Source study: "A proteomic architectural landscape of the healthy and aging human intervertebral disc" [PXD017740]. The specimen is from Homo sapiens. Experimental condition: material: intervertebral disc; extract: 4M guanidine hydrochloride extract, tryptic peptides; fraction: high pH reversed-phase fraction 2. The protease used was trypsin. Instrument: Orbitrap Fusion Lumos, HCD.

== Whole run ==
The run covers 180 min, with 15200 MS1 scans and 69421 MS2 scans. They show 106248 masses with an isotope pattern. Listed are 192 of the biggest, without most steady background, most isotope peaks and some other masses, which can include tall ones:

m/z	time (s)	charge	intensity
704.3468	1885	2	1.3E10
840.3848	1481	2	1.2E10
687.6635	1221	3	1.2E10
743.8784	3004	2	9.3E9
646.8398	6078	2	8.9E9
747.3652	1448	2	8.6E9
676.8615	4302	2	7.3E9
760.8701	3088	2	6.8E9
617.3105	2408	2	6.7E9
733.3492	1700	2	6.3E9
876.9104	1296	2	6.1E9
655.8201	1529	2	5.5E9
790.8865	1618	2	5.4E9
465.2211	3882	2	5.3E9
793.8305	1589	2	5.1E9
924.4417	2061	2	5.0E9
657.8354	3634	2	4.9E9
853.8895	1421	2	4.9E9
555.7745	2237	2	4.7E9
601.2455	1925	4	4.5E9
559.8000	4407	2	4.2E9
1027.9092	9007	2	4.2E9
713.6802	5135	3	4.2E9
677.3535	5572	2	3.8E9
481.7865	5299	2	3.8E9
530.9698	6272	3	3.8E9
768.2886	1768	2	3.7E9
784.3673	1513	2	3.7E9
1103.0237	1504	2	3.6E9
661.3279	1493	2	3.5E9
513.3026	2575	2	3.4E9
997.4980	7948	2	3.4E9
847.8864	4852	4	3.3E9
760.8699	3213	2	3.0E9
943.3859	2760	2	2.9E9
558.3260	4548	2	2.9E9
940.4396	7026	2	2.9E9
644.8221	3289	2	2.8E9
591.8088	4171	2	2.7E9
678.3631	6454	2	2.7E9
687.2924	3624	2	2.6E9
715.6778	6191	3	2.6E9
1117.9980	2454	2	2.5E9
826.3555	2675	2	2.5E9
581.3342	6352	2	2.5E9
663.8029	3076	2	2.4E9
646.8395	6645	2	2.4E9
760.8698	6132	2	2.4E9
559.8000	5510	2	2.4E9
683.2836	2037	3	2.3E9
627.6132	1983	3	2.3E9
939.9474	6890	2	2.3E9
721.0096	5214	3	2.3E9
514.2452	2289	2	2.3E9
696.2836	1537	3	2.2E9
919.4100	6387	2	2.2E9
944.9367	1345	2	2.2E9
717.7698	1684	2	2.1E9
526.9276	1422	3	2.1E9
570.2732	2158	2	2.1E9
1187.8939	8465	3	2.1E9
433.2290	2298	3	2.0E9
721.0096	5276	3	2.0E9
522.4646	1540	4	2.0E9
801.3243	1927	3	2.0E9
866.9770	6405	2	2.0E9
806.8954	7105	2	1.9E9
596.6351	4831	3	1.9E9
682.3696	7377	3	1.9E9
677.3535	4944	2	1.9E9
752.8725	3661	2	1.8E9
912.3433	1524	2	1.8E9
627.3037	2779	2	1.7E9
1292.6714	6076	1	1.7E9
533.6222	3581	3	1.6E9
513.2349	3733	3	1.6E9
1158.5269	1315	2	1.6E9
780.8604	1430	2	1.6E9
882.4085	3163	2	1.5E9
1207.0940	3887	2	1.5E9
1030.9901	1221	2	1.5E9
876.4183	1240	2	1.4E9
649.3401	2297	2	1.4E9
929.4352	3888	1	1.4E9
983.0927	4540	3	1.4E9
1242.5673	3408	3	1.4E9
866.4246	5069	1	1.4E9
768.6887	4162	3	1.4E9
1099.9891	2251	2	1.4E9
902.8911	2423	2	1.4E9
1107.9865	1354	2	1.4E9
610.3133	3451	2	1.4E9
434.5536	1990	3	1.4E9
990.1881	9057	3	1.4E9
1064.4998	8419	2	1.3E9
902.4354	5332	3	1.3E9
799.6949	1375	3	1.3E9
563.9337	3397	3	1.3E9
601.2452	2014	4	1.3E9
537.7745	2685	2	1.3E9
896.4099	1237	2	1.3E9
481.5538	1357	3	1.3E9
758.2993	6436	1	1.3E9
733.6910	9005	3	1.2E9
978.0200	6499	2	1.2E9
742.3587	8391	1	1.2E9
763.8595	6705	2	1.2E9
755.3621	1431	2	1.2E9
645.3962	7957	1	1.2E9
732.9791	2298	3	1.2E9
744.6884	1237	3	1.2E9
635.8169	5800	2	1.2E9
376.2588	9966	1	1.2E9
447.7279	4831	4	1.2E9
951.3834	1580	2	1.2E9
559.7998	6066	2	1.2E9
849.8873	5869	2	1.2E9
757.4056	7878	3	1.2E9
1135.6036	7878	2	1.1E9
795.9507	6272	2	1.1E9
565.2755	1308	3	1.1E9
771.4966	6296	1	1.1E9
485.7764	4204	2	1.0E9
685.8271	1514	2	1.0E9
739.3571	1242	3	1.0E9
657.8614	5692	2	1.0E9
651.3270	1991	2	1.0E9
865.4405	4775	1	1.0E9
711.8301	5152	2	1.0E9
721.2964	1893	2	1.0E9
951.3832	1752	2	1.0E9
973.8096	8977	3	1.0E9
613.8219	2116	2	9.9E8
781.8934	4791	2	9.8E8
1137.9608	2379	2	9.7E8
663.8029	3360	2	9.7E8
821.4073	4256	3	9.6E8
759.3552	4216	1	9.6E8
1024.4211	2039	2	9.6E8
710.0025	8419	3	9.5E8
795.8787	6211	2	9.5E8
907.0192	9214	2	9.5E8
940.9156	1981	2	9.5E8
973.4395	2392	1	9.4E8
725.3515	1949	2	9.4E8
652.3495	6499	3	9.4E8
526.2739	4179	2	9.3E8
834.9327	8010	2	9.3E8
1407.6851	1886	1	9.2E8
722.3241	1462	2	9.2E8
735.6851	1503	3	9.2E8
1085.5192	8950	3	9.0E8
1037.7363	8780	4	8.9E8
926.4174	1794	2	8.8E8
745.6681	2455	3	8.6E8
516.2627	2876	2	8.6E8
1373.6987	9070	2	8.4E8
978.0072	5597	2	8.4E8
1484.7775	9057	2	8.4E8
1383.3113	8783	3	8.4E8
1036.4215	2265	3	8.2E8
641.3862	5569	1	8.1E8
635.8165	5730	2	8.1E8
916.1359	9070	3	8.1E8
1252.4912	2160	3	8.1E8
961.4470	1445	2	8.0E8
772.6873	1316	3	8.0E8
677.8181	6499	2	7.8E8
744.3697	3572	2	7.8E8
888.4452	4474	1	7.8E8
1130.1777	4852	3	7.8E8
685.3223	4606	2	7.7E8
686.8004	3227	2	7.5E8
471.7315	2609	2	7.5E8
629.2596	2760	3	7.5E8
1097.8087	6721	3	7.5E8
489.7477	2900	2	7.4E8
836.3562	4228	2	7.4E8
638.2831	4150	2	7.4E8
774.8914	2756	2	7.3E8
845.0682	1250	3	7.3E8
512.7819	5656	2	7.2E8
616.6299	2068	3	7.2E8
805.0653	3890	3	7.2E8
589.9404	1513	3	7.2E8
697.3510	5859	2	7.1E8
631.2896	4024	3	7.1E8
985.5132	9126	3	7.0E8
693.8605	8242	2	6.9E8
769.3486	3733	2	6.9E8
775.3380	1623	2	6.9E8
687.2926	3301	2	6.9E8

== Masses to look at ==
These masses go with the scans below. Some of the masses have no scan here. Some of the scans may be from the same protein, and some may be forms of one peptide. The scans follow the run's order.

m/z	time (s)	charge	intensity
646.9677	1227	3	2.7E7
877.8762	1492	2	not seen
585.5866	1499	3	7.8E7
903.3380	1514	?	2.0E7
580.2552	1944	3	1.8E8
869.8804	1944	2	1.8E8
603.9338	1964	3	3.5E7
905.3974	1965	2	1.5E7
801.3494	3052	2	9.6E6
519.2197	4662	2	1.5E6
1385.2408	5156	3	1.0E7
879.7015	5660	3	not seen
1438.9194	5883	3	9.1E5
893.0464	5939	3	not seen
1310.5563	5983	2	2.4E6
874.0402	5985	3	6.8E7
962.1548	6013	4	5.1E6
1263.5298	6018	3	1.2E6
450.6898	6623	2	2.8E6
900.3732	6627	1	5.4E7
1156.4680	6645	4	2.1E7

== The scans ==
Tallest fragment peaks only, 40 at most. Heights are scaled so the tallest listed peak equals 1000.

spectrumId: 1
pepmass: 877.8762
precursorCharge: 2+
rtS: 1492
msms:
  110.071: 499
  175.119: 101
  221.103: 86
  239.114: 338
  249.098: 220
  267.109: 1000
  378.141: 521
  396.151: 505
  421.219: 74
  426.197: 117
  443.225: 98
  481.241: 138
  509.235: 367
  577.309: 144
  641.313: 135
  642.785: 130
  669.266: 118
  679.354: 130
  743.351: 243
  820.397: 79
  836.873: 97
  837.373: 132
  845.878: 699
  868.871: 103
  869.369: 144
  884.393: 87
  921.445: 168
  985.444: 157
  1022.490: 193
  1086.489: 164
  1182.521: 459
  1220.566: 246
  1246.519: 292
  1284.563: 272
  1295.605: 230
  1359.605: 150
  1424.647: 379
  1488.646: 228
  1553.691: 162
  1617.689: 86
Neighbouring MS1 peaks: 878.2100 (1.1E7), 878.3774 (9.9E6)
Interpretation: HEEIC(cam)TTNEGVM(ox)YR (confident)
Source protein: Fibronectin (FN1, P02751)
Assigned peaks: [(175.119, "y1 +R"), (641.313, "y5"), (884.393, "y7 +NE"), (985.444, "y8 +T"), (1086.489, "y9 +T"), (1246.519, "y10 +C(cam)"), (1359.605, "y11 +I"), (1488.646, "y12 +E"), (1617.689, "y13 +E"), (267.109, "b2 +HE"), (396.151, "b3 +E"), (509.235, "b4 +I"), (669.266, "b5 +C(cam)"), (421.219, "y3-64"), (577.309, "y5-64"), (820.397, "y7-64"), (921.445, "y8-64"), (1022.490, "y9-64"), (1182.521, "y10-64"), (1295.605, "y11-64"), (1424.647, "y12-64"), (1553.691, "y13-64"), (249.098, "b2-18"), (378.141, "b3-18"), (239.114, "a2"), (481.241, "a4"), (845.878, "p-64^2"), (868.871, "p-18^2"), (869.369, "p-17^2"), (110.071, "immonium H")]

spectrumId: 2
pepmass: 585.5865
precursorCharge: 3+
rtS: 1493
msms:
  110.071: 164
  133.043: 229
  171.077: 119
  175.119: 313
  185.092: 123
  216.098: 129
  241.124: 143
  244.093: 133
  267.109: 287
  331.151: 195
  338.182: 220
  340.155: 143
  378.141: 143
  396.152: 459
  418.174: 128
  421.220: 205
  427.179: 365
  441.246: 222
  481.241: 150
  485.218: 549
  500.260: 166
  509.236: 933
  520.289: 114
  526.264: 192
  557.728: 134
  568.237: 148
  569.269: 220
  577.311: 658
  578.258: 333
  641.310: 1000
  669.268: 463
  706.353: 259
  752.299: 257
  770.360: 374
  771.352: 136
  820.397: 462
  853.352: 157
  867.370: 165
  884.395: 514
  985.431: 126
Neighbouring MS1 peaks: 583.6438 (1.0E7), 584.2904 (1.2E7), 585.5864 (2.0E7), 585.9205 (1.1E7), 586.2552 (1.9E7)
The same neutral mass as scan 1, in a different charge state and at about the same time. Shared peaks include that scan's b2, b3, b4, b5, y1, y5 and y7.
Interpretation: HEEIC(cam)TTNEGVM(ox)YR (confident)
Source protein: Fibronectin (FN1, P02751)
Assigned peaks: [(175.119, "y1 +R"), (338.182, "y2 +Y"), (485.218, "y3 +M(ox)"), (641.310, "y5 +GV"), (884.395, "y7 +NE"), (267.109, "b2 +HE"), (396.152, "b3 +E"), (509.236, "b4 +I"), (669.268, "b5 +C(cam)"), (557.728, "b9^2"), (421.220, "y3-64"), (520.289, "y4-64"), (577.311, "y5-64"), (706.353, "y6-64"), (820.397, "y7-64"), (867.370, "y7-17"), (378.141, "b3-18"), (752.299, "b6-18"), (853.352, "b7-18"), (427.179, "b7-18^2"), (481.241, "a4"), (216.098, "TN internal"), (244.093, "NE internal"), (110.071, "immonium H"), (133.043, "immonium C(cam)")]

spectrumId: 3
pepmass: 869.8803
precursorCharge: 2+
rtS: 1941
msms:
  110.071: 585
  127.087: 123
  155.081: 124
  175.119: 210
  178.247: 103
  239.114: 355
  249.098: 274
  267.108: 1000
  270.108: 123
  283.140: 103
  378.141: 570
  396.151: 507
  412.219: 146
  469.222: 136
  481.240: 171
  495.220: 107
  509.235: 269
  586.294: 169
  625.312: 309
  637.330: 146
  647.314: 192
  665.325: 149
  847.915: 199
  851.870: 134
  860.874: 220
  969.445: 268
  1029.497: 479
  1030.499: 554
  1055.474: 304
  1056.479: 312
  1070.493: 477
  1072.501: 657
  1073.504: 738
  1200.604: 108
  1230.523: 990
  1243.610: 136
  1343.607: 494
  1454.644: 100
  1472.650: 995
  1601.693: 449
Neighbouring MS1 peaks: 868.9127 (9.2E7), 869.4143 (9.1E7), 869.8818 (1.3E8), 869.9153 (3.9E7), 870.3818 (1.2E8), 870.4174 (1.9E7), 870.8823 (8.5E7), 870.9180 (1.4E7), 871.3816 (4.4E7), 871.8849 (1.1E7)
Compared with scan 2, the neutral mass is about 15.99 Da lighter. Recurring here: that scan's b2, b3, b4 and y1. Moved by the same mass: that scan's y3 to 469.222, y5 to 625.312.
Interpretation: HEEIC(cam)TTNEGVMYR (confident)
Source protein: Fibronectin (FN1, P02751)
Assigned peaks: [(175.119, "y1 +R"), (469.222, "y3 +MY"), (625.312, "y5 +GV"), (969.445, "y8 +TNE"), (1070.493, "y9 +T"), (1230.523, "y10 +C(cam)"), (1343.607, "y11 +I"), (1472.650, "y12 +E"), (1601.693, "y13 +E"), (267.108, "b2 +HE"), (396.151, "b3 +E"), (509.235, "b4 +I"), (1454.644, "y12-18"), (249.098, "b2-18"), (378.141, "b3-18"), (239.114, "a2"), (481.240, "a4"), (860.874, "p-18^2"), (110.071, "immonium H")]

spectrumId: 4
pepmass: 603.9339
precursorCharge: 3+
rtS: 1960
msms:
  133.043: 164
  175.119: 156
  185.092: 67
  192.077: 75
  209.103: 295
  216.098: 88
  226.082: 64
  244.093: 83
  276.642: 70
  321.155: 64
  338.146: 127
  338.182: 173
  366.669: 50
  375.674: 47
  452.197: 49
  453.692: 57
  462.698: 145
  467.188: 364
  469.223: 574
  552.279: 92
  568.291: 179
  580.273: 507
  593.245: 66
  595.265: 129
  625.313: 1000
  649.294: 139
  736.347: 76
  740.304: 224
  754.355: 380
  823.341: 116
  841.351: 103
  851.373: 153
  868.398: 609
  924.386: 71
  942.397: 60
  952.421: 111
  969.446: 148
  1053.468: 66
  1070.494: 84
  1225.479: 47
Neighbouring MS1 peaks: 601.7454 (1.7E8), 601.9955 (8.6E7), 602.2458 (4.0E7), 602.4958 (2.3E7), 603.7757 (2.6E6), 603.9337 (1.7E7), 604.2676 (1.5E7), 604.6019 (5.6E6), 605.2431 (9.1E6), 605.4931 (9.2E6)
Relative to scan 3, the neutral mass is about 71.03 Da heavier. Shared peaks include that scan's y1, y3, y5, y8 and y9. Moved by the same mass: scan 3's b2 to 338.146 (b3 here), b3 to 467.188 (b4 here), b4 to 580.273 (b5 here).
Interpretation: AHEEIC(cam)TTNEGVMYR (confident)
Source protein: Fibronectin (FN1, P02751)
Assigned peaks: [(175.119, "y1 +R"), (338.182, "y2 +Y"), (469.223, "y3 +M"), (568.291, "y4 +V"), (625.313, "y5 +G"), (754.355, "y6 +E"), (868.398, "y7 +N"), (969.446, "y8 +T"), (1070.494, "y9 +T"), (209.103, "b2 +AH"), (338.146, "b3 +E"), (467.188, "b4 +E"), (580.273, "b5 +I"), (740.304, "b6 +C(cam)"), (841.351, "b7 +T"), (942.397, "b8 +T"), (593.245, "b10^2 +NE"), (321.155, "y2-17"), (452.197, "y3-17"), (736.347, "y6-18"), (851.373, "y7-17"), (952.421, "y8-17"), (1053.468, "y9-17"), (823.341, "b7-18"), (924.386, "b8-18"), (462.698, "b8-18^2"), (1225.479, "b11-17"), (552.279, "a5"), (216.098, "TN internal"), (226.082, "NE-18 internal"), (244.093, "NE internal"), (133.043, "immonium C(cam)")]

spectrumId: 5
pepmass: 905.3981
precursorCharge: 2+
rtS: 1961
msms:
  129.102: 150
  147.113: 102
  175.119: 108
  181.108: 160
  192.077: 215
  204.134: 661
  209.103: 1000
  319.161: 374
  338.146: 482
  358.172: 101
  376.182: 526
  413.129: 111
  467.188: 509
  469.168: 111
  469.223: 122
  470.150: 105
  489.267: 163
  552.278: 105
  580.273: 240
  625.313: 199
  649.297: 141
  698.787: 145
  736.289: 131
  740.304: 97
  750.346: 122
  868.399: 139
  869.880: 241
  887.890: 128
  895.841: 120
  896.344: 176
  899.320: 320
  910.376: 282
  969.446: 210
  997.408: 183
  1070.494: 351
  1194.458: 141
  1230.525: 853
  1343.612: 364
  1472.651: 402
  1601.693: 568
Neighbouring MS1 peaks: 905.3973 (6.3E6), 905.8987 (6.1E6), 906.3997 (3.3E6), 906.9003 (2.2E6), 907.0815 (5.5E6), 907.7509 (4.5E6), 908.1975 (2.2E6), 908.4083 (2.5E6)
The same neutral mass as scan 4, in a different charge state and at about the same time. Shared peaks include scan 4's b5, b6, y1, y3, y5, y7, y8 and y9.
Interpretation: AHEEIC(cam)TTNEGVMYR (confident)
Source protein: Fibronectin (FN1, P02751)
Assigned peaks: [(175.119, "y1 +R"), (469.223, "y3 +MY"), (625.313, "y5 +GV"), (868.399, "y7 +NE"), (969.446, "y8 +T"), (1070.494, "y9 +T"), (1230.525, "y10 +C(cam)"), (1343.612, "y11 +I"), (1472.651, "y12 +E"), (1601.693, "y13 +E"), (869.880, "y14^2 +H"), (209.103, "b2 +AH"), (338.146, "b3 +E"), (467.188, "b4 +E"), (580.273, "b5 +I"), (740.304, "b6 +C(cam)"), (181.108, "a2"), (552.278, "a5")]

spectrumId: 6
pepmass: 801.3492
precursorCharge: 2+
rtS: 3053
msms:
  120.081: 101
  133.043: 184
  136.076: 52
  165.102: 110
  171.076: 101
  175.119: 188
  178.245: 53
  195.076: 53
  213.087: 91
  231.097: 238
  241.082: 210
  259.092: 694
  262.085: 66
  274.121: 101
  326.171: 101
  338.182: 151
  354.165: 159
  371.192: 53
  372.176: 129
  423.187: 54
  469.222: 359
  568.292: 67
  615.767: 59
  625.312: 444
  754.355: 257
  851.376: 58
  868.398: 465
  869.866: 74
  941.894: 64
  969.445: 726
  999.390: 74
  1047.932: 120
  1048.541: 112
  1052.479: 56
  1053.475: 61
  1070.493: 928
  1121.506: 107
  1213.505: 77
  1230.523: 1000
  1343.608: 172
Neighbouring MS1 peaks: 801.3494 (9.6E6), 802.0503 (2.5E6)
Compared with scan 3, this peptide measures about 137.06 Da lighter. Shared peaks include scan 3's y1, y3, y5, y8, y9, y10 and y11. Moved by the same mass: scan 3's b3 to 259.092 (b2 here), b4 to 372.176 (b3 here).
Interpretation: EEIC(cam)TTNEGVMYR (confident)
Source protein: Fibronectin (FN1, P02751)
Assigned peaks: [(175.119, "y1 +R"), (338.182, "y2 +Y"), (469.222, "y3 +M"), (568.292, "y4 +V"), (625.312, "y5 +G"), (754.355, "y6 +E"), (868.398, "y7 +N"), (969.445, "y8 +T"), (1070.493, "y9 +T"), (1230.523, "y10 +C(cam)"), (615.767, "y10^2"), (1343.608, "y11 +I"), (259.092, "b2 +EE"), (372.176, "b3 +I"), (851.376, "y7-17"), (1052.479, "y9-18"), (1053.475, "y9-17"), (1213.505, "y10-17"), (241.082, "b2-18"), (354.165, "b3-18"), (231.097, "a2"), (262.085, "C(cam)T internal"), (274.121, "IC(cam) internal"), (133.043, "immonium C(cam)"), (136.076, "immonium Y")]

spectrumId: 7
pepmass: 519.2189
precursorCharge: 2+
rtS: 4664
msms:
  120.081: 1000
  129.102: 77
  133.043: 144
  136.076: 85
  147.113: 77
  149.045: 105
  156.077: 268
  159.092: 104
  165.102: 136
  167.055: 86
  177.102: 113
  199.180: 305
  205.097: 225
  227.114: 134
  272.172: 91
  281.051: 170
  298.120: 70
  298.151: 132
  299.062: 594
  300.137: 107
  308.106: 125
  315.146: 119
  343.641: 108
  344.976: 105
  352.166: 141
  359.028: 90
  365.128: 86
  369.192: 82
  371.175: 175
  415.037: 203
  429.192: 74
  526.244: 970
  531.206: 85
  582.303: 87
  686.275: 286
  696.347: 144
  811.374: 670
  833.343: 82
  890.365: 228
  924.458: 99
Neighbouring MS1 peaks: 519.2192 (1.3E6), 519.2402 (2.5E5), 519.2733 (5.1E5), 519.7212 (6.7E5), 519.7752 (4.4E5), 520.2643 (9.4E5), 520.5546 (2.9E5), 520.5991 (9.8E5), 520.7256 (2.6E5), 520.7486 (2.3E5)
Interpretation: FGFC(cam)PMAAH (confident)
Source protein: Fibronectin (FN1, P02751)
Assigned peaks: [(156.077, "y1 +H"), (227.114, "y2 +A"), (298.151, "y3 +A"), (429.192, "y4 +M"), (526.244, "y5 +P"), (686.275, "y6 +C(cam)"), (343.641, "y6^2"), (833.343, "y7 +F"), (890.365, "y8 +G"), (205.097, "b2 +FG"), (352.166, "b3 +F"), (177.102, "a2"), (300.137, "PMA internal"), (308.106, "FC(cam) internal"), (365.128, "GFC(cam) internal"), (371.175, "PMAA internal"), (120.081, "immonium F"), (133.043, "immonium C(cam)")]

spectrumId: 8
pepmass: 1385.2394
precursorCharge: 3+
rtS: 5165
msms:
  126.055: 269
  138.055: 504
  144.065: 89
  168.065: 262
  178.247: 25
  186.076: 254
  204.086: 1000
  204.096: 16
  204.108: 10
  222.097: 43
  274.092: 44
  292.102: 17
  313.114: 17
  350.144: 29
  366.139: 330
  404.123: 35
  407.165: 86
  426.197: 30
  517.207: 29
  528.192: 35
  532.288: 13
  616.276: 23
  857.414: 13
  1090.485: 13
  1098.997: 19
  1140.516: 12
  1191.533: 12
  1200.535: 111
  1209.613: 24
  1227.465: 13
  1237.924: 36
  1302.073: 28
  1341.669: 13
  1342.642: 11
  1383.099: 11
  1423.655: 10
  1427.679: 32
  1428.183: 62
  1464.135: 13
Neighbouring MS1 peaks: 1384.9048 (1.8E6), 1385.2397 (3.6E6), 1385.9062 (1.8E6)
Interpretation: DQC(cam)IVDDITYNVN(HexNAc5Hex4NeuAc1)DTFHK via the M+2 peak (fairly confident)
Source protein: Fibronectin (FN1, P02751)
Assigned peaks: [(532.288, "y4"), (404.123, "b3 +DQC(cam)"), (517.207, "b4 +I"), (616.276, "b5 +V"), (138.055, "HexNAc fragment oxonium"), (144.065, "HexNAc fragment oxonium"), (168.065, "HexNAc-2H2O oxonium"), (186.076, "HexNAc-H2O oxonium"), (204.086, "HexNAc oxonium"), (274.092, "NeuAc-H2O oxonium"), (292.102, "NeuAc oxonium"), (366.139, "HexHexNAc oxonium"), (528.192, "Hex2HexNAc oxonium"), (1098.997, "Y0^2"), (1200.535, "Y1^2"), (1302.073, "Y2^2"), (1383.099, "Y3^2"), (1464.135, "Y4^2")]

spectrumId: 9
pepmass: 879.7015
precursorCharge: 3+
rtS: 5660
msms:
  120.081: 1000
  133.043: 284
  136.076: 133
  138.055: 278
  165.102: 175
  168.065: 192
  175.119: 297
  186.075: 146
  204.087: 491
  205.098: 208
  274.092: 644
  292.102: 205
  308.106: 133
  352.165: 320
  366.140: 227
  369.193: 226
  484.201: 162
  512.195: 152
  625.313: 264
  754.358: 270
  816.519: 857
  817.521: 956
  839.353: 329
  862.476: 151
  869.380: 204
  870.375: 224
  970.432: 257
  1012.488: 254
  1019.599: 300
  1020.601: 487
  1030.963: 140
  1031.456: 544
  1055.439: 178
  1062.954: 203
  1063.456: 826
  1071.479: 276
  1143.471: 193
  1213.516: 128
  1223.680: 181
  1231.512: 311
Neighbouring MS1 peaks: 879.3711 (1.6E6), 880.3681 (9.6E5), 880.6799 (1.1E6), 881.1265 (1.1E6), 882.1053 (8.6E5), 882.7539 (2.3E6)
Relative to scan 4, the neutral mass is about 827.30 Da heavier. Recurring here: scan 4's y1, y5 and y6.
Interpretation: FGFC(cam)PM(ox)AAHEEIC(cam)TTN(deam)EGVMYR (leaning); alternatively FGFC(cam)P(ox)MAAHEEIC(cam)TTN(deam)EGVMYR (doubtful)
Localization is not certain.
Source protein: Fibronectin (FN1, P02751)
Assigned peaks (top candidate): [(175.119, "y1 +R"), (625.313, "y5"), (754.358, "y6 +E"), (869.380, "y7 +N(deam)"), (970.432, "y8 +T"), (1071.479, "y9 +T"), (1231.512, "y10 +C(cam)"), (870.375, "y14^2"), (1063.456, "y18^2"), (1143.471, "y19^2 +C(cam)"), (205.098, "b2 +FG"), (352.165, "b3 +F"), (512.195, "b4 +C(cam)"), (1031.456, "y18-64^2"), (484.201, "a4"), (120.081, "immonium F"), (133.043, "immonium C(cam)"), (136.076, "immonium Y")]

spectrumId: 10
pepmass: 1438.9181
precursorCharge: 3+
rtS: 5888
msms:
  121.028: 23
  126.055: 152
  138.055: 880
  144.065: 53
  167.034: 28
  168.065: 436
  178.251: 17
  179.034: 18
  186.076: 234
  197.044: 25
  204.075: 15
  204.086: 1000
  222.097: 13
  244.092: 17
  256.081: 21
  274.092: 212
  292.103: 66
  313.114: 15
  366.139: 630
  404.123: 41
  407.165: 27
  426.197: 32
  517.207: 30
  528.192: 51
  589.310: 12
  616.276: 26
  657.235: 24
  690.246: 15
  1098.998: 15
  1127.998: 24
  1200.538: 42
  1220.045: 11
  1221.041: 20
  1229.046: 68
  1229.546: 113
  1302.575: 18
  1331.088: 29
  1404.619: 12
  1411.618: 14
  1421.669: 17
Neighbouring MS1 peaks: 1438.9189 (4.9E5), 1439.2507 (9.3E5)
Interpretation: DQC(cam)IVDDITYNVN(HexNAc5Hex5NeuAc1)DTFHK via the M+1 peak (fairly confident)
Source protein: Fibronectin (FN1, P02751)
Assigned peaks: [(244.092, "b2 +DQ"), (404.123, "b3 +C(cam)"), (517.207, "b4 +I"), (616.276, "b5 +V"), (138.055, "HexNAc fragment oxonium"), (144.065, "HexNAc fragment oxonium"), (168.065, "HexNAc-2H2O oxonium"), (186.076, "HexNAc-H2O oxonium"), (204.086, "HexNAc oxonium"), (274.092, "NeuAc-H2O oxonium"), (292.103, "NeuAc oxonium"), (366.139, "HexHexNAc oxonium"), (528.192, "Hex2HexNAc oxonium"), (657.235, "HexHexNAcNeuAc oxonium"), (1098.998, "Y0^2"), (1200.538, "Y1^2")]

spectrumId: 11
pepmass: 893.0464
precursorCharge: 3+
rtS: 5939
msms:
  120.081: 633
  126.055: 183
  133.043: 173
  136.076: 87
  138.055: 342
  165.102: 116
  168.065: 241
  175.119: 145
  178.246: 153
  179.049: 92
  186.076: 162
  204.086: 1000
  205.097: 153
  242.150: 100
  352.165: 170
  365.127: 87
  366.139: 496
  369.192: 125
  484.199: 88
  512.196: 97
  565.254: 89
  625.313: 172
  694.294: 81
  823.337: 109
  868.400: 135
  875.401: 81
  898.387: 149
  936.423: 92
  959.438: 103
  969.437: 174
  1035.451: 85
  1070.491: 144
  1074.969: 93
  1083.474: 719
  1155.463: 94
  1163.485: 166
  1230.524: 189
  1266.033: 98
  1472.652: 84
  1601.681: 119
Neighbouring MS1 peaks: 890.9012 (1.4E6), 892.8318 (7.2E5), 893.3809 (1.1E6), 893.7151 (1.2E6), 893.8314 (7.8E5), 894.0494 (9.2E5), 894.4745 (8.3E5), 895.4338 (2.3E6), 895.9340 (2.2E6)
Relative to scan 5, this peptide measures about 867.34 Da heavier. Recurring here: that scan's y1, y5, y7, y8, y9, y10, y12 and y13.
Interpretation: FGFC(cam)PMAAH(cam)EEIC(cam)TTNEGVMYR (fairly confident)
Source protein: Fibronectin (FN1, P02751)
Assigned peaks: [(175.119, "y1 +R"), (625.313, "y5"), (868.400, "y7 +NE"), (969.437, "y8 +T"), (1070.491, "y9 +T"), (1230.524, "y10 +C(cam)"), (1472.652, "y12 +EI"), (1601.681, "y13 +E"), (898.387, "y14^2 +H(cam)"), (1083.474, "y18^2"), (1163.485, "y19^2 +C(cam)"), (205.097, "b2 +FG"), (352.165, "b3 +F"), (512.196, "b4 +C(cam)"), (1074.969, "y18-17^2"), (484.199, "a4"), (365.127, "GFC(cam) internal"), (565.254, "PMAAH(cam) internal"), (694.294, "PMAAH(cam)E internal"), (120.081, "immonium F"), (133.043, "immonium C(cam)"), (136.076, "immonium Y")]

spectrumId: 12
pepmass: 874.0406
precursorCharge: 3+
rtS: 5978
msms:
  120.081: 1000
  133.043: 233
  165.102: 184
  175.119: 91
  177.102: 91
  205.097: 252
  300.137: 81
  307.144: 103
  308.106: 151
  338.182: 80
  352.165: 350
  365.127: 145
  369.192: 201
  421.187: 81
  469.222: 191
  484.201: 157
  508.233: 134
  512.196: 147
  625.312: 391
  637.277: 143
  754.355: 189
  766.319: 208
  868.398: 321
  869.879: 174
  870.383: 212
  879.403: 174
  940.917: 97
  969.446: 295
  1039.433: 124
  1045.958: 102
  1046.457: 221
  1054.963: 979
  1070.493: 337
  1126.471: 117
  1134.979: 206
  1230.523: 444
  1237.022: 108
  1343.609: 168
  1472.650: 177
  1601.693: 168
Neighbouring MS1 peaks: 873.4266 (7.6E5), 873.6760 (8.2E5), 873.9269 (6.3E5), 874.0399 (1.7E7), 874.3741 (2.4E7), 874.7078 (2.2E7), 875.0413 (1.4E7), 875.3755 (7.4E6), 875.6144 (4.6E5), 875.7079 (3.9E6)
Compared with scan 11, the neutral mass is about 57.02 Da lighter. Shared peaks include that scan's y1, y5, y7, y8, y9, y10, y12 and y13. Shifted by that mass, divided by the ion's charge: scan 11's y14^2 to 869.879, y18^2 to 1054.963, y19^2 to 1134.979.
Interpretation: FGFC(cam)PMAAHEEIC(cam)TTNEGVMYR (confident)
Source protein: Fibronectin (FN1, P02751)
Assigned peaks: [(175.119, "y1 +R"), (338.182, "y2 +Y"), (469.222, "y3 +M"), (625.312, "y5 +GV"), (754.355, "y6 +E"), (868.398, "y7 +N"), (969.446, "y8 +T"), (1070.493, "y9 +T"), (1230.523, "y10 +C(cam)"), (1343.609, "y11 +I"), (1472.650, "y12 +E"), (1601.693, "y13 +E"), (869.879, "y14^2 +H"), (940.917, "y16^2 +AA"), (1054.963, "y18^2 +PM"), (1134.979, "y19^2 +C(cam)"), (1237.022, "y21^2 +GF"), (205.097, "b2 +FG"), (352.165, "b3 +F"), (512.196, "b4 +C(cam)"), (1045.958, "y18-18^2"), (1046.457, "y18-17^2"), (1126.471, "y19-17^2"), (177.102, "a2"), (484.201, "a4"), (300.137, "PMA internal"), (308.106, "FC(cam) internal"), (365.127, "GFC(cam) internal"), (508.233, "PMAAH internal"), (637.277, "PMAAHE internal"), (120.081, "immonium F"), (133.043, "immonium C(cam)"), (870.383, "y14^2 isotope")]

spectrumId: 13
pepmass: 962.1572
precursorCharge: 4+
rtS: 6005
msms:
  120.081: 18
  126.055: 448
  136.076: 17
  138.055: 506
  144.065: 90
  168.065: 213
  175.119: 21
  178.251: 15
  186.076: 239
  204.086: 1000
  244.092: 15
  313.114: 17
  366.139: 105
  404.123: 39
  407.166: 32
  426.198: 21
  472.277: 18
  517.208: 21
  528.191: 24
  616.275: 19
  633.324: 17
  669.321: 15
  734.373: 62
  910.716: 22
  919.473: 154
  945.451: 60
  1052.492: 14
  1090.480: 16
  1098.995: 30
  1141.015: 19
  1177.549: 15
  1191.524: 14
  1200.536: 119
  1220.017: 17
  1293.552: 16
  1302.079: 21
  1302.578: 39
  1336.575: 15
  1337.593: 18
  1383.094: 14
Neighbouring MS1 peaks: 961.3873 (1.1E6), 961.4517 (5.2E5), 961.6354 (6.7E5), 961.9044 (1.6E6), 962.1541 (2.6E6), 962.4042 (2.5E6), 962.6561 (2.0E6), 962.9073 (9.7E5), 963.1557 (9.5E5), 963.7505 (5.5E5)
Interpretation: DQC(cam)IVDDITYNVN(HexNAc5Hex3Fuc1)DTFHK via the M+1 peak (fairly confident)
Source protein: Fibronectin (FN1, P02751)
Assigned peaks: [(244.092, "b2 +DQ"), (404.123, "b3 +C(cam)"), (517.208, "b4 +I"), (616.275, "b5 +V"), (138.055, "HexNAc fragment oxonium"), (144.065, "HexNAc fragment oxonium"), (168.065, "HexNAc-2H2O oxonium"), (186.076, "HexNAc-H2O oxonium"), (204.086, "HexNAc oxonium"), (366.139, "HexHexNAc oxonium"), (528.191, "Hex2HexNAc oxonium"), (1098.995, "Y0^2"), (1200.536, "Y1^2"), (1302.079, "Y2^2"), (1383.094, "Y3^2"), (120.081, "immonium F"), (136.076, "immonium Y"), (1302.578, "Y2^2 isotope")]

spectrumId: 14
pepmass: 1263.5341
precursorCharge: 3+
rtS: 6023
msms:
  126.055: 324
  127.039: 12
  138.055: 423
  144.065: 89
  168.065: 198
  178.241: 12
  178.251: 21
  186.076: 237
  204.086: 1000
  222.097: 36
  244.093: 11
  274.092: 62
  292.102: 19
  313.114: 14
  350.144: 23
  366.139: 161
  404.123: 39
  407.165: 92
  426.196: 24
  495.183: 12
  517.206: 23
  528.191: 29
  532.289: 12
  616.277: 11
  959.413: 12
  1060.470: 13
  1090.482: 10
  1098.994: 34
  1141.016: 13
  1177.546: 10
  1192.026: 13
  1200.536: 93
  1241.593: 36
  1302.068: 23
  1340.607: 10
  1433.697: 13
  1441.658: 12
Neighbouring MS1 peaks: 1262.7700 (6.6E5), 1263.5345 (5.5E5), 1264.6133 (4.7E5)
Interpretation: DQC(cam)IVDDITYNVN(HexNAc4Hex3NeuAc1)DTFHK via the M+2 peak (fairly confident)
Source protein: Fibronectin (FN1, P02751)
Assigned peaks: [(532.289, "y4"), (244.093, "b2 +DQ"), (404.123, "b3 +C(cam)"), (517.206, "b4 +I"), (616.277, "b5 +V"), (959.413, "b8 +DDI"), (1060.470, "b9 +T"), (138.055, "HexNAc fragment oxonium"), (144.065, "HexNAc fragment oxonium"), (168.065, "HexNAc-2H2O oxonium"), (186.076, "HexNAc-H2O oxonium"), (204.086, "HexNAc oxonium"), (274.092, "NeuAc-H2O oxonium"), (292.102, "NeuAc oxonium"), (366.139, "HexHexNAc oxonium"), (528.191, "Hex2HexNAc oxonium"), (1098.994, "Y0^2"), (1200.536, "Y1^2"), (1302.068, "Y2^2")]

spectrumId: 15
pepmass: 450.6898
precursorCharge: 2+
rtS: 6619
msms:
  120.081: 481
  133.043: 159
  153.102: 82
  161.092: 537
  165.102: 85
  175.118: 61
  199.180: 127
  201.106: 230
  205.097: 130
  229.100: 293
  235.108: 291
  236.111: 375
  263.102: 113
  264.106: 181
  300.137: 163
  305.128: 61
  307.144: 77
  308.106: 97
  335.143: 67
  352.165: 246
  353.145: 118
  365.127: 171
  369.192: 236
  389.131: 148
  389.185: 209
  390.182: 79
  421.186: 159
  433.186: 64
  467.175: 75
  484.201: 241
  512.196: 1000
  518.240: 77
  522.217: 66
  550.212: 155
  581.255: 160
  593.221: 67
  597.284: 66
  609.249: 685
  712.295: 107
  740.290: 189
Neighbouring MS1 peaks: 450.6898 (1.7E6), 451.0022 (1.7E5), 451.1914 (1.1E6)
Compared with scan 7, the neutral mass is about 137.06 Da lighter. Recurring here: scan 7's b2 and b3. Shifted by that mass: scan 7's y3 to 161.092 (y2 here), y5 to 389.185 (y4 here).
Interpretation: FGFC(cam)PMAA (fairly confident)
Source protein: Fibronectin (FN1, P02751)
Assigned peaks: [(161.092, "y2 +AA"), (389.185, "y4 +PM"), (205.097, "b2 +FG"), (352.165, "b3 +F"), (512.196, "b4 +C(cam)"), (609.249, "b5 +P"), (740.290, "b6 +M"), (484.201, "a4"), (581.255, "a5"), (712.295, "a6"), (201.106, "PM-28 internal"), (229.100, "PM internal"), (300.137, "PMA internal"), (308.106, "FC(cam) internal"), (365.127, "GFC(cam) internal"), (389.131, "C(cam)PM internal"), (120.081, "immonium F"), (133.043, "immonium C(cam)")]

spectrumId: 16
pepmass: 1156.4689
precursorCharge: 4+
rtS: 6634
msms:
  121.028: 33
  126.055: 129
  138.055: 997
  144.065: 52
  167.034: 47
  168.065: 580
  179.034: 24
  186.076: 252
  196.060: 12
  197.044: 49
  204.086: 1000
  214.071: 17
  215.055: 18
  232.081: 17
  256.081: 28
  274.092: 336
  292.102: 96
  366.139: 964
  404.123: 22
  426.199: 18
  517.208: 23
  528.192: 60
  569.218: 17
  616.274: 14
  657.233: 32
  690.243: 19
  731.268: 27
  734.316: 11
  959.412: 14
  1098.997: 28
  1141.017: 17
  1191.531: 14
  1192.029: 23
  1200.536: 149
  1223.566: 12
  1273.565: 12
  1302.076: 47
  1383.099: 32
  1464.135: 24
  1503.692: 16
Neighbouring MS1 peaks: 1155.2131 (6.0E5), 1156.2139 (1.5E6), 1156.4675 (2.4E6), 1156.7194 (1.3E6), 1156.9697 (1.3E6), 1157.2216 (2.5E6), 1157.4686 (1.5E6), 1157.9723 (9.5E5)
Interpretation: DQC(cam)IVDDITYNVN(HexNAc5Hex6Fuc1NeuAc1)DTFHK via the M+1 peak (fairly confident)
Source protein: Fibronectin (FN1, P02751)
Assigned peaks: [(404.123, "b3 +DQC(cam)"), (517.208, "b4 +I"), (616.274, "b5 +V"), (959.412, "b8 +DDI"), (138.055, "HexNAc fragment oxonium"), (144.065, "HexNAc fragment oxonium"), (168.065, "HexNAc-2H2O oxonium"), (186.076, "HexNAc-H2O oxonium"), (204.086, "HexNAc oxonium"), (274.092, "NeuAc-H2O oxonium"), (292.102, "NeuAc oxonium"), (366.139, "HexHexNAc oxonium"), (528.192, "Hex2HexNAc oxonium"), (657.233, "HexHexNAcNeuAc oxonium"), (1098.997, "Y0^2"), (1200.536, "Y1^2"), (1273.565, "Y1+Fuc^2"), (1302.076, "Y2^2"), (1383.099, "Y3^2"), (1464.135, "Y4^2")]

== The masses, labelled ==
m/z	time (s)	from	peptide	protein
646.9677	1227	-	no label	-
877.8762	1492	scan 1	HEEIC(cam)TTNEGVM(ox)YR	FN1
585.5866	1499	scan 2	HEEIC(cam)TTNEGVM(ox)YR	FN1
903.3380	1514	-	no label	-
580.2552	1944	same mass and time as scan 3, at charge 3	HEEIC(cam)TTNEGVMYR	FN1
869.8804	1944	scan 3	HEEIC(cam)TTNEGVMYR	FN1
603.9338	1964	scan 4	AHEEIC(cam)TTNEGVMYR	FN1
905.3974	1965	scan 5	AHEEIC(cam)TTNEGVMYR	FN1
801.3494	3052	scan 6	EEIC(cam)TTNEGVMYR	FN1
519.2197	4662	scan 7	FGFC(cam)PMAAH	FN1
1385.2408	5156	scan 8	DQC(cam)IVDDITYNVN(HexNAc5Hex4NeuAc1)DTFHK via the M+2 peak	FN1
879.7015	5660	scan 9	FGFC(cam)PM(ox)AAHEEIC(cam)TTN(deam)EGVMYR (site uncertain)	FN1
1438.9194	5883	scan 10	DQC(cam)IVDDITYNVN(HexNAc5Hex5NeuAc1)DTFHK via the M+1 peak	FN1
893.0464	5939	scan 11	FGFC(cam)PMAAH(cam)EEIC(cam)TTNEGVMYR	FN1
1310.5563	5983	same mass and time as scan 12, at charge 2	FGFC(cam)PMAAHEEIC(cam)TTNEGVMYR	FN1
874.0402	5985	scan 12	FGFC(cam)PMAAHEEIC(cam)TTNEGVMYR	FN1
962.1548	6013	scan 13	DQC(cam)IVDDITYNVN(HexNAc5Hex3Fuc1)DTFHK via the M+1 peak	FN1
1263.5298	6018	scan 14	DQC(cam)IVDDITYNVN(HexNAc4Hex3NeuAc1)DTFHK via the M+2 peak	FN1
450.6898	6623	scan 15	FGFC(cam)PMAA	FN1
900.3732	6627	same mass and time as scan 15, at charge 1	FGFC(cam)PMAA	FN1
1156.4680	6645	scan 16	DQC(cam)IVDDITYNVN(HexNAc5Hex6Fuc1NeuAc1)DTFHK via the M+1 peak	FN1

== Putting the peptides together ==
- Scans 1, 2, 3, 4, 5, 6, 7, 8, 9, 10, 11, 12, 13, 14, 15 and 16: 7 peptides of Fibronectin (FN1, P02751). These scans cover residues 458-479 and 516-533 of its 2477 residues.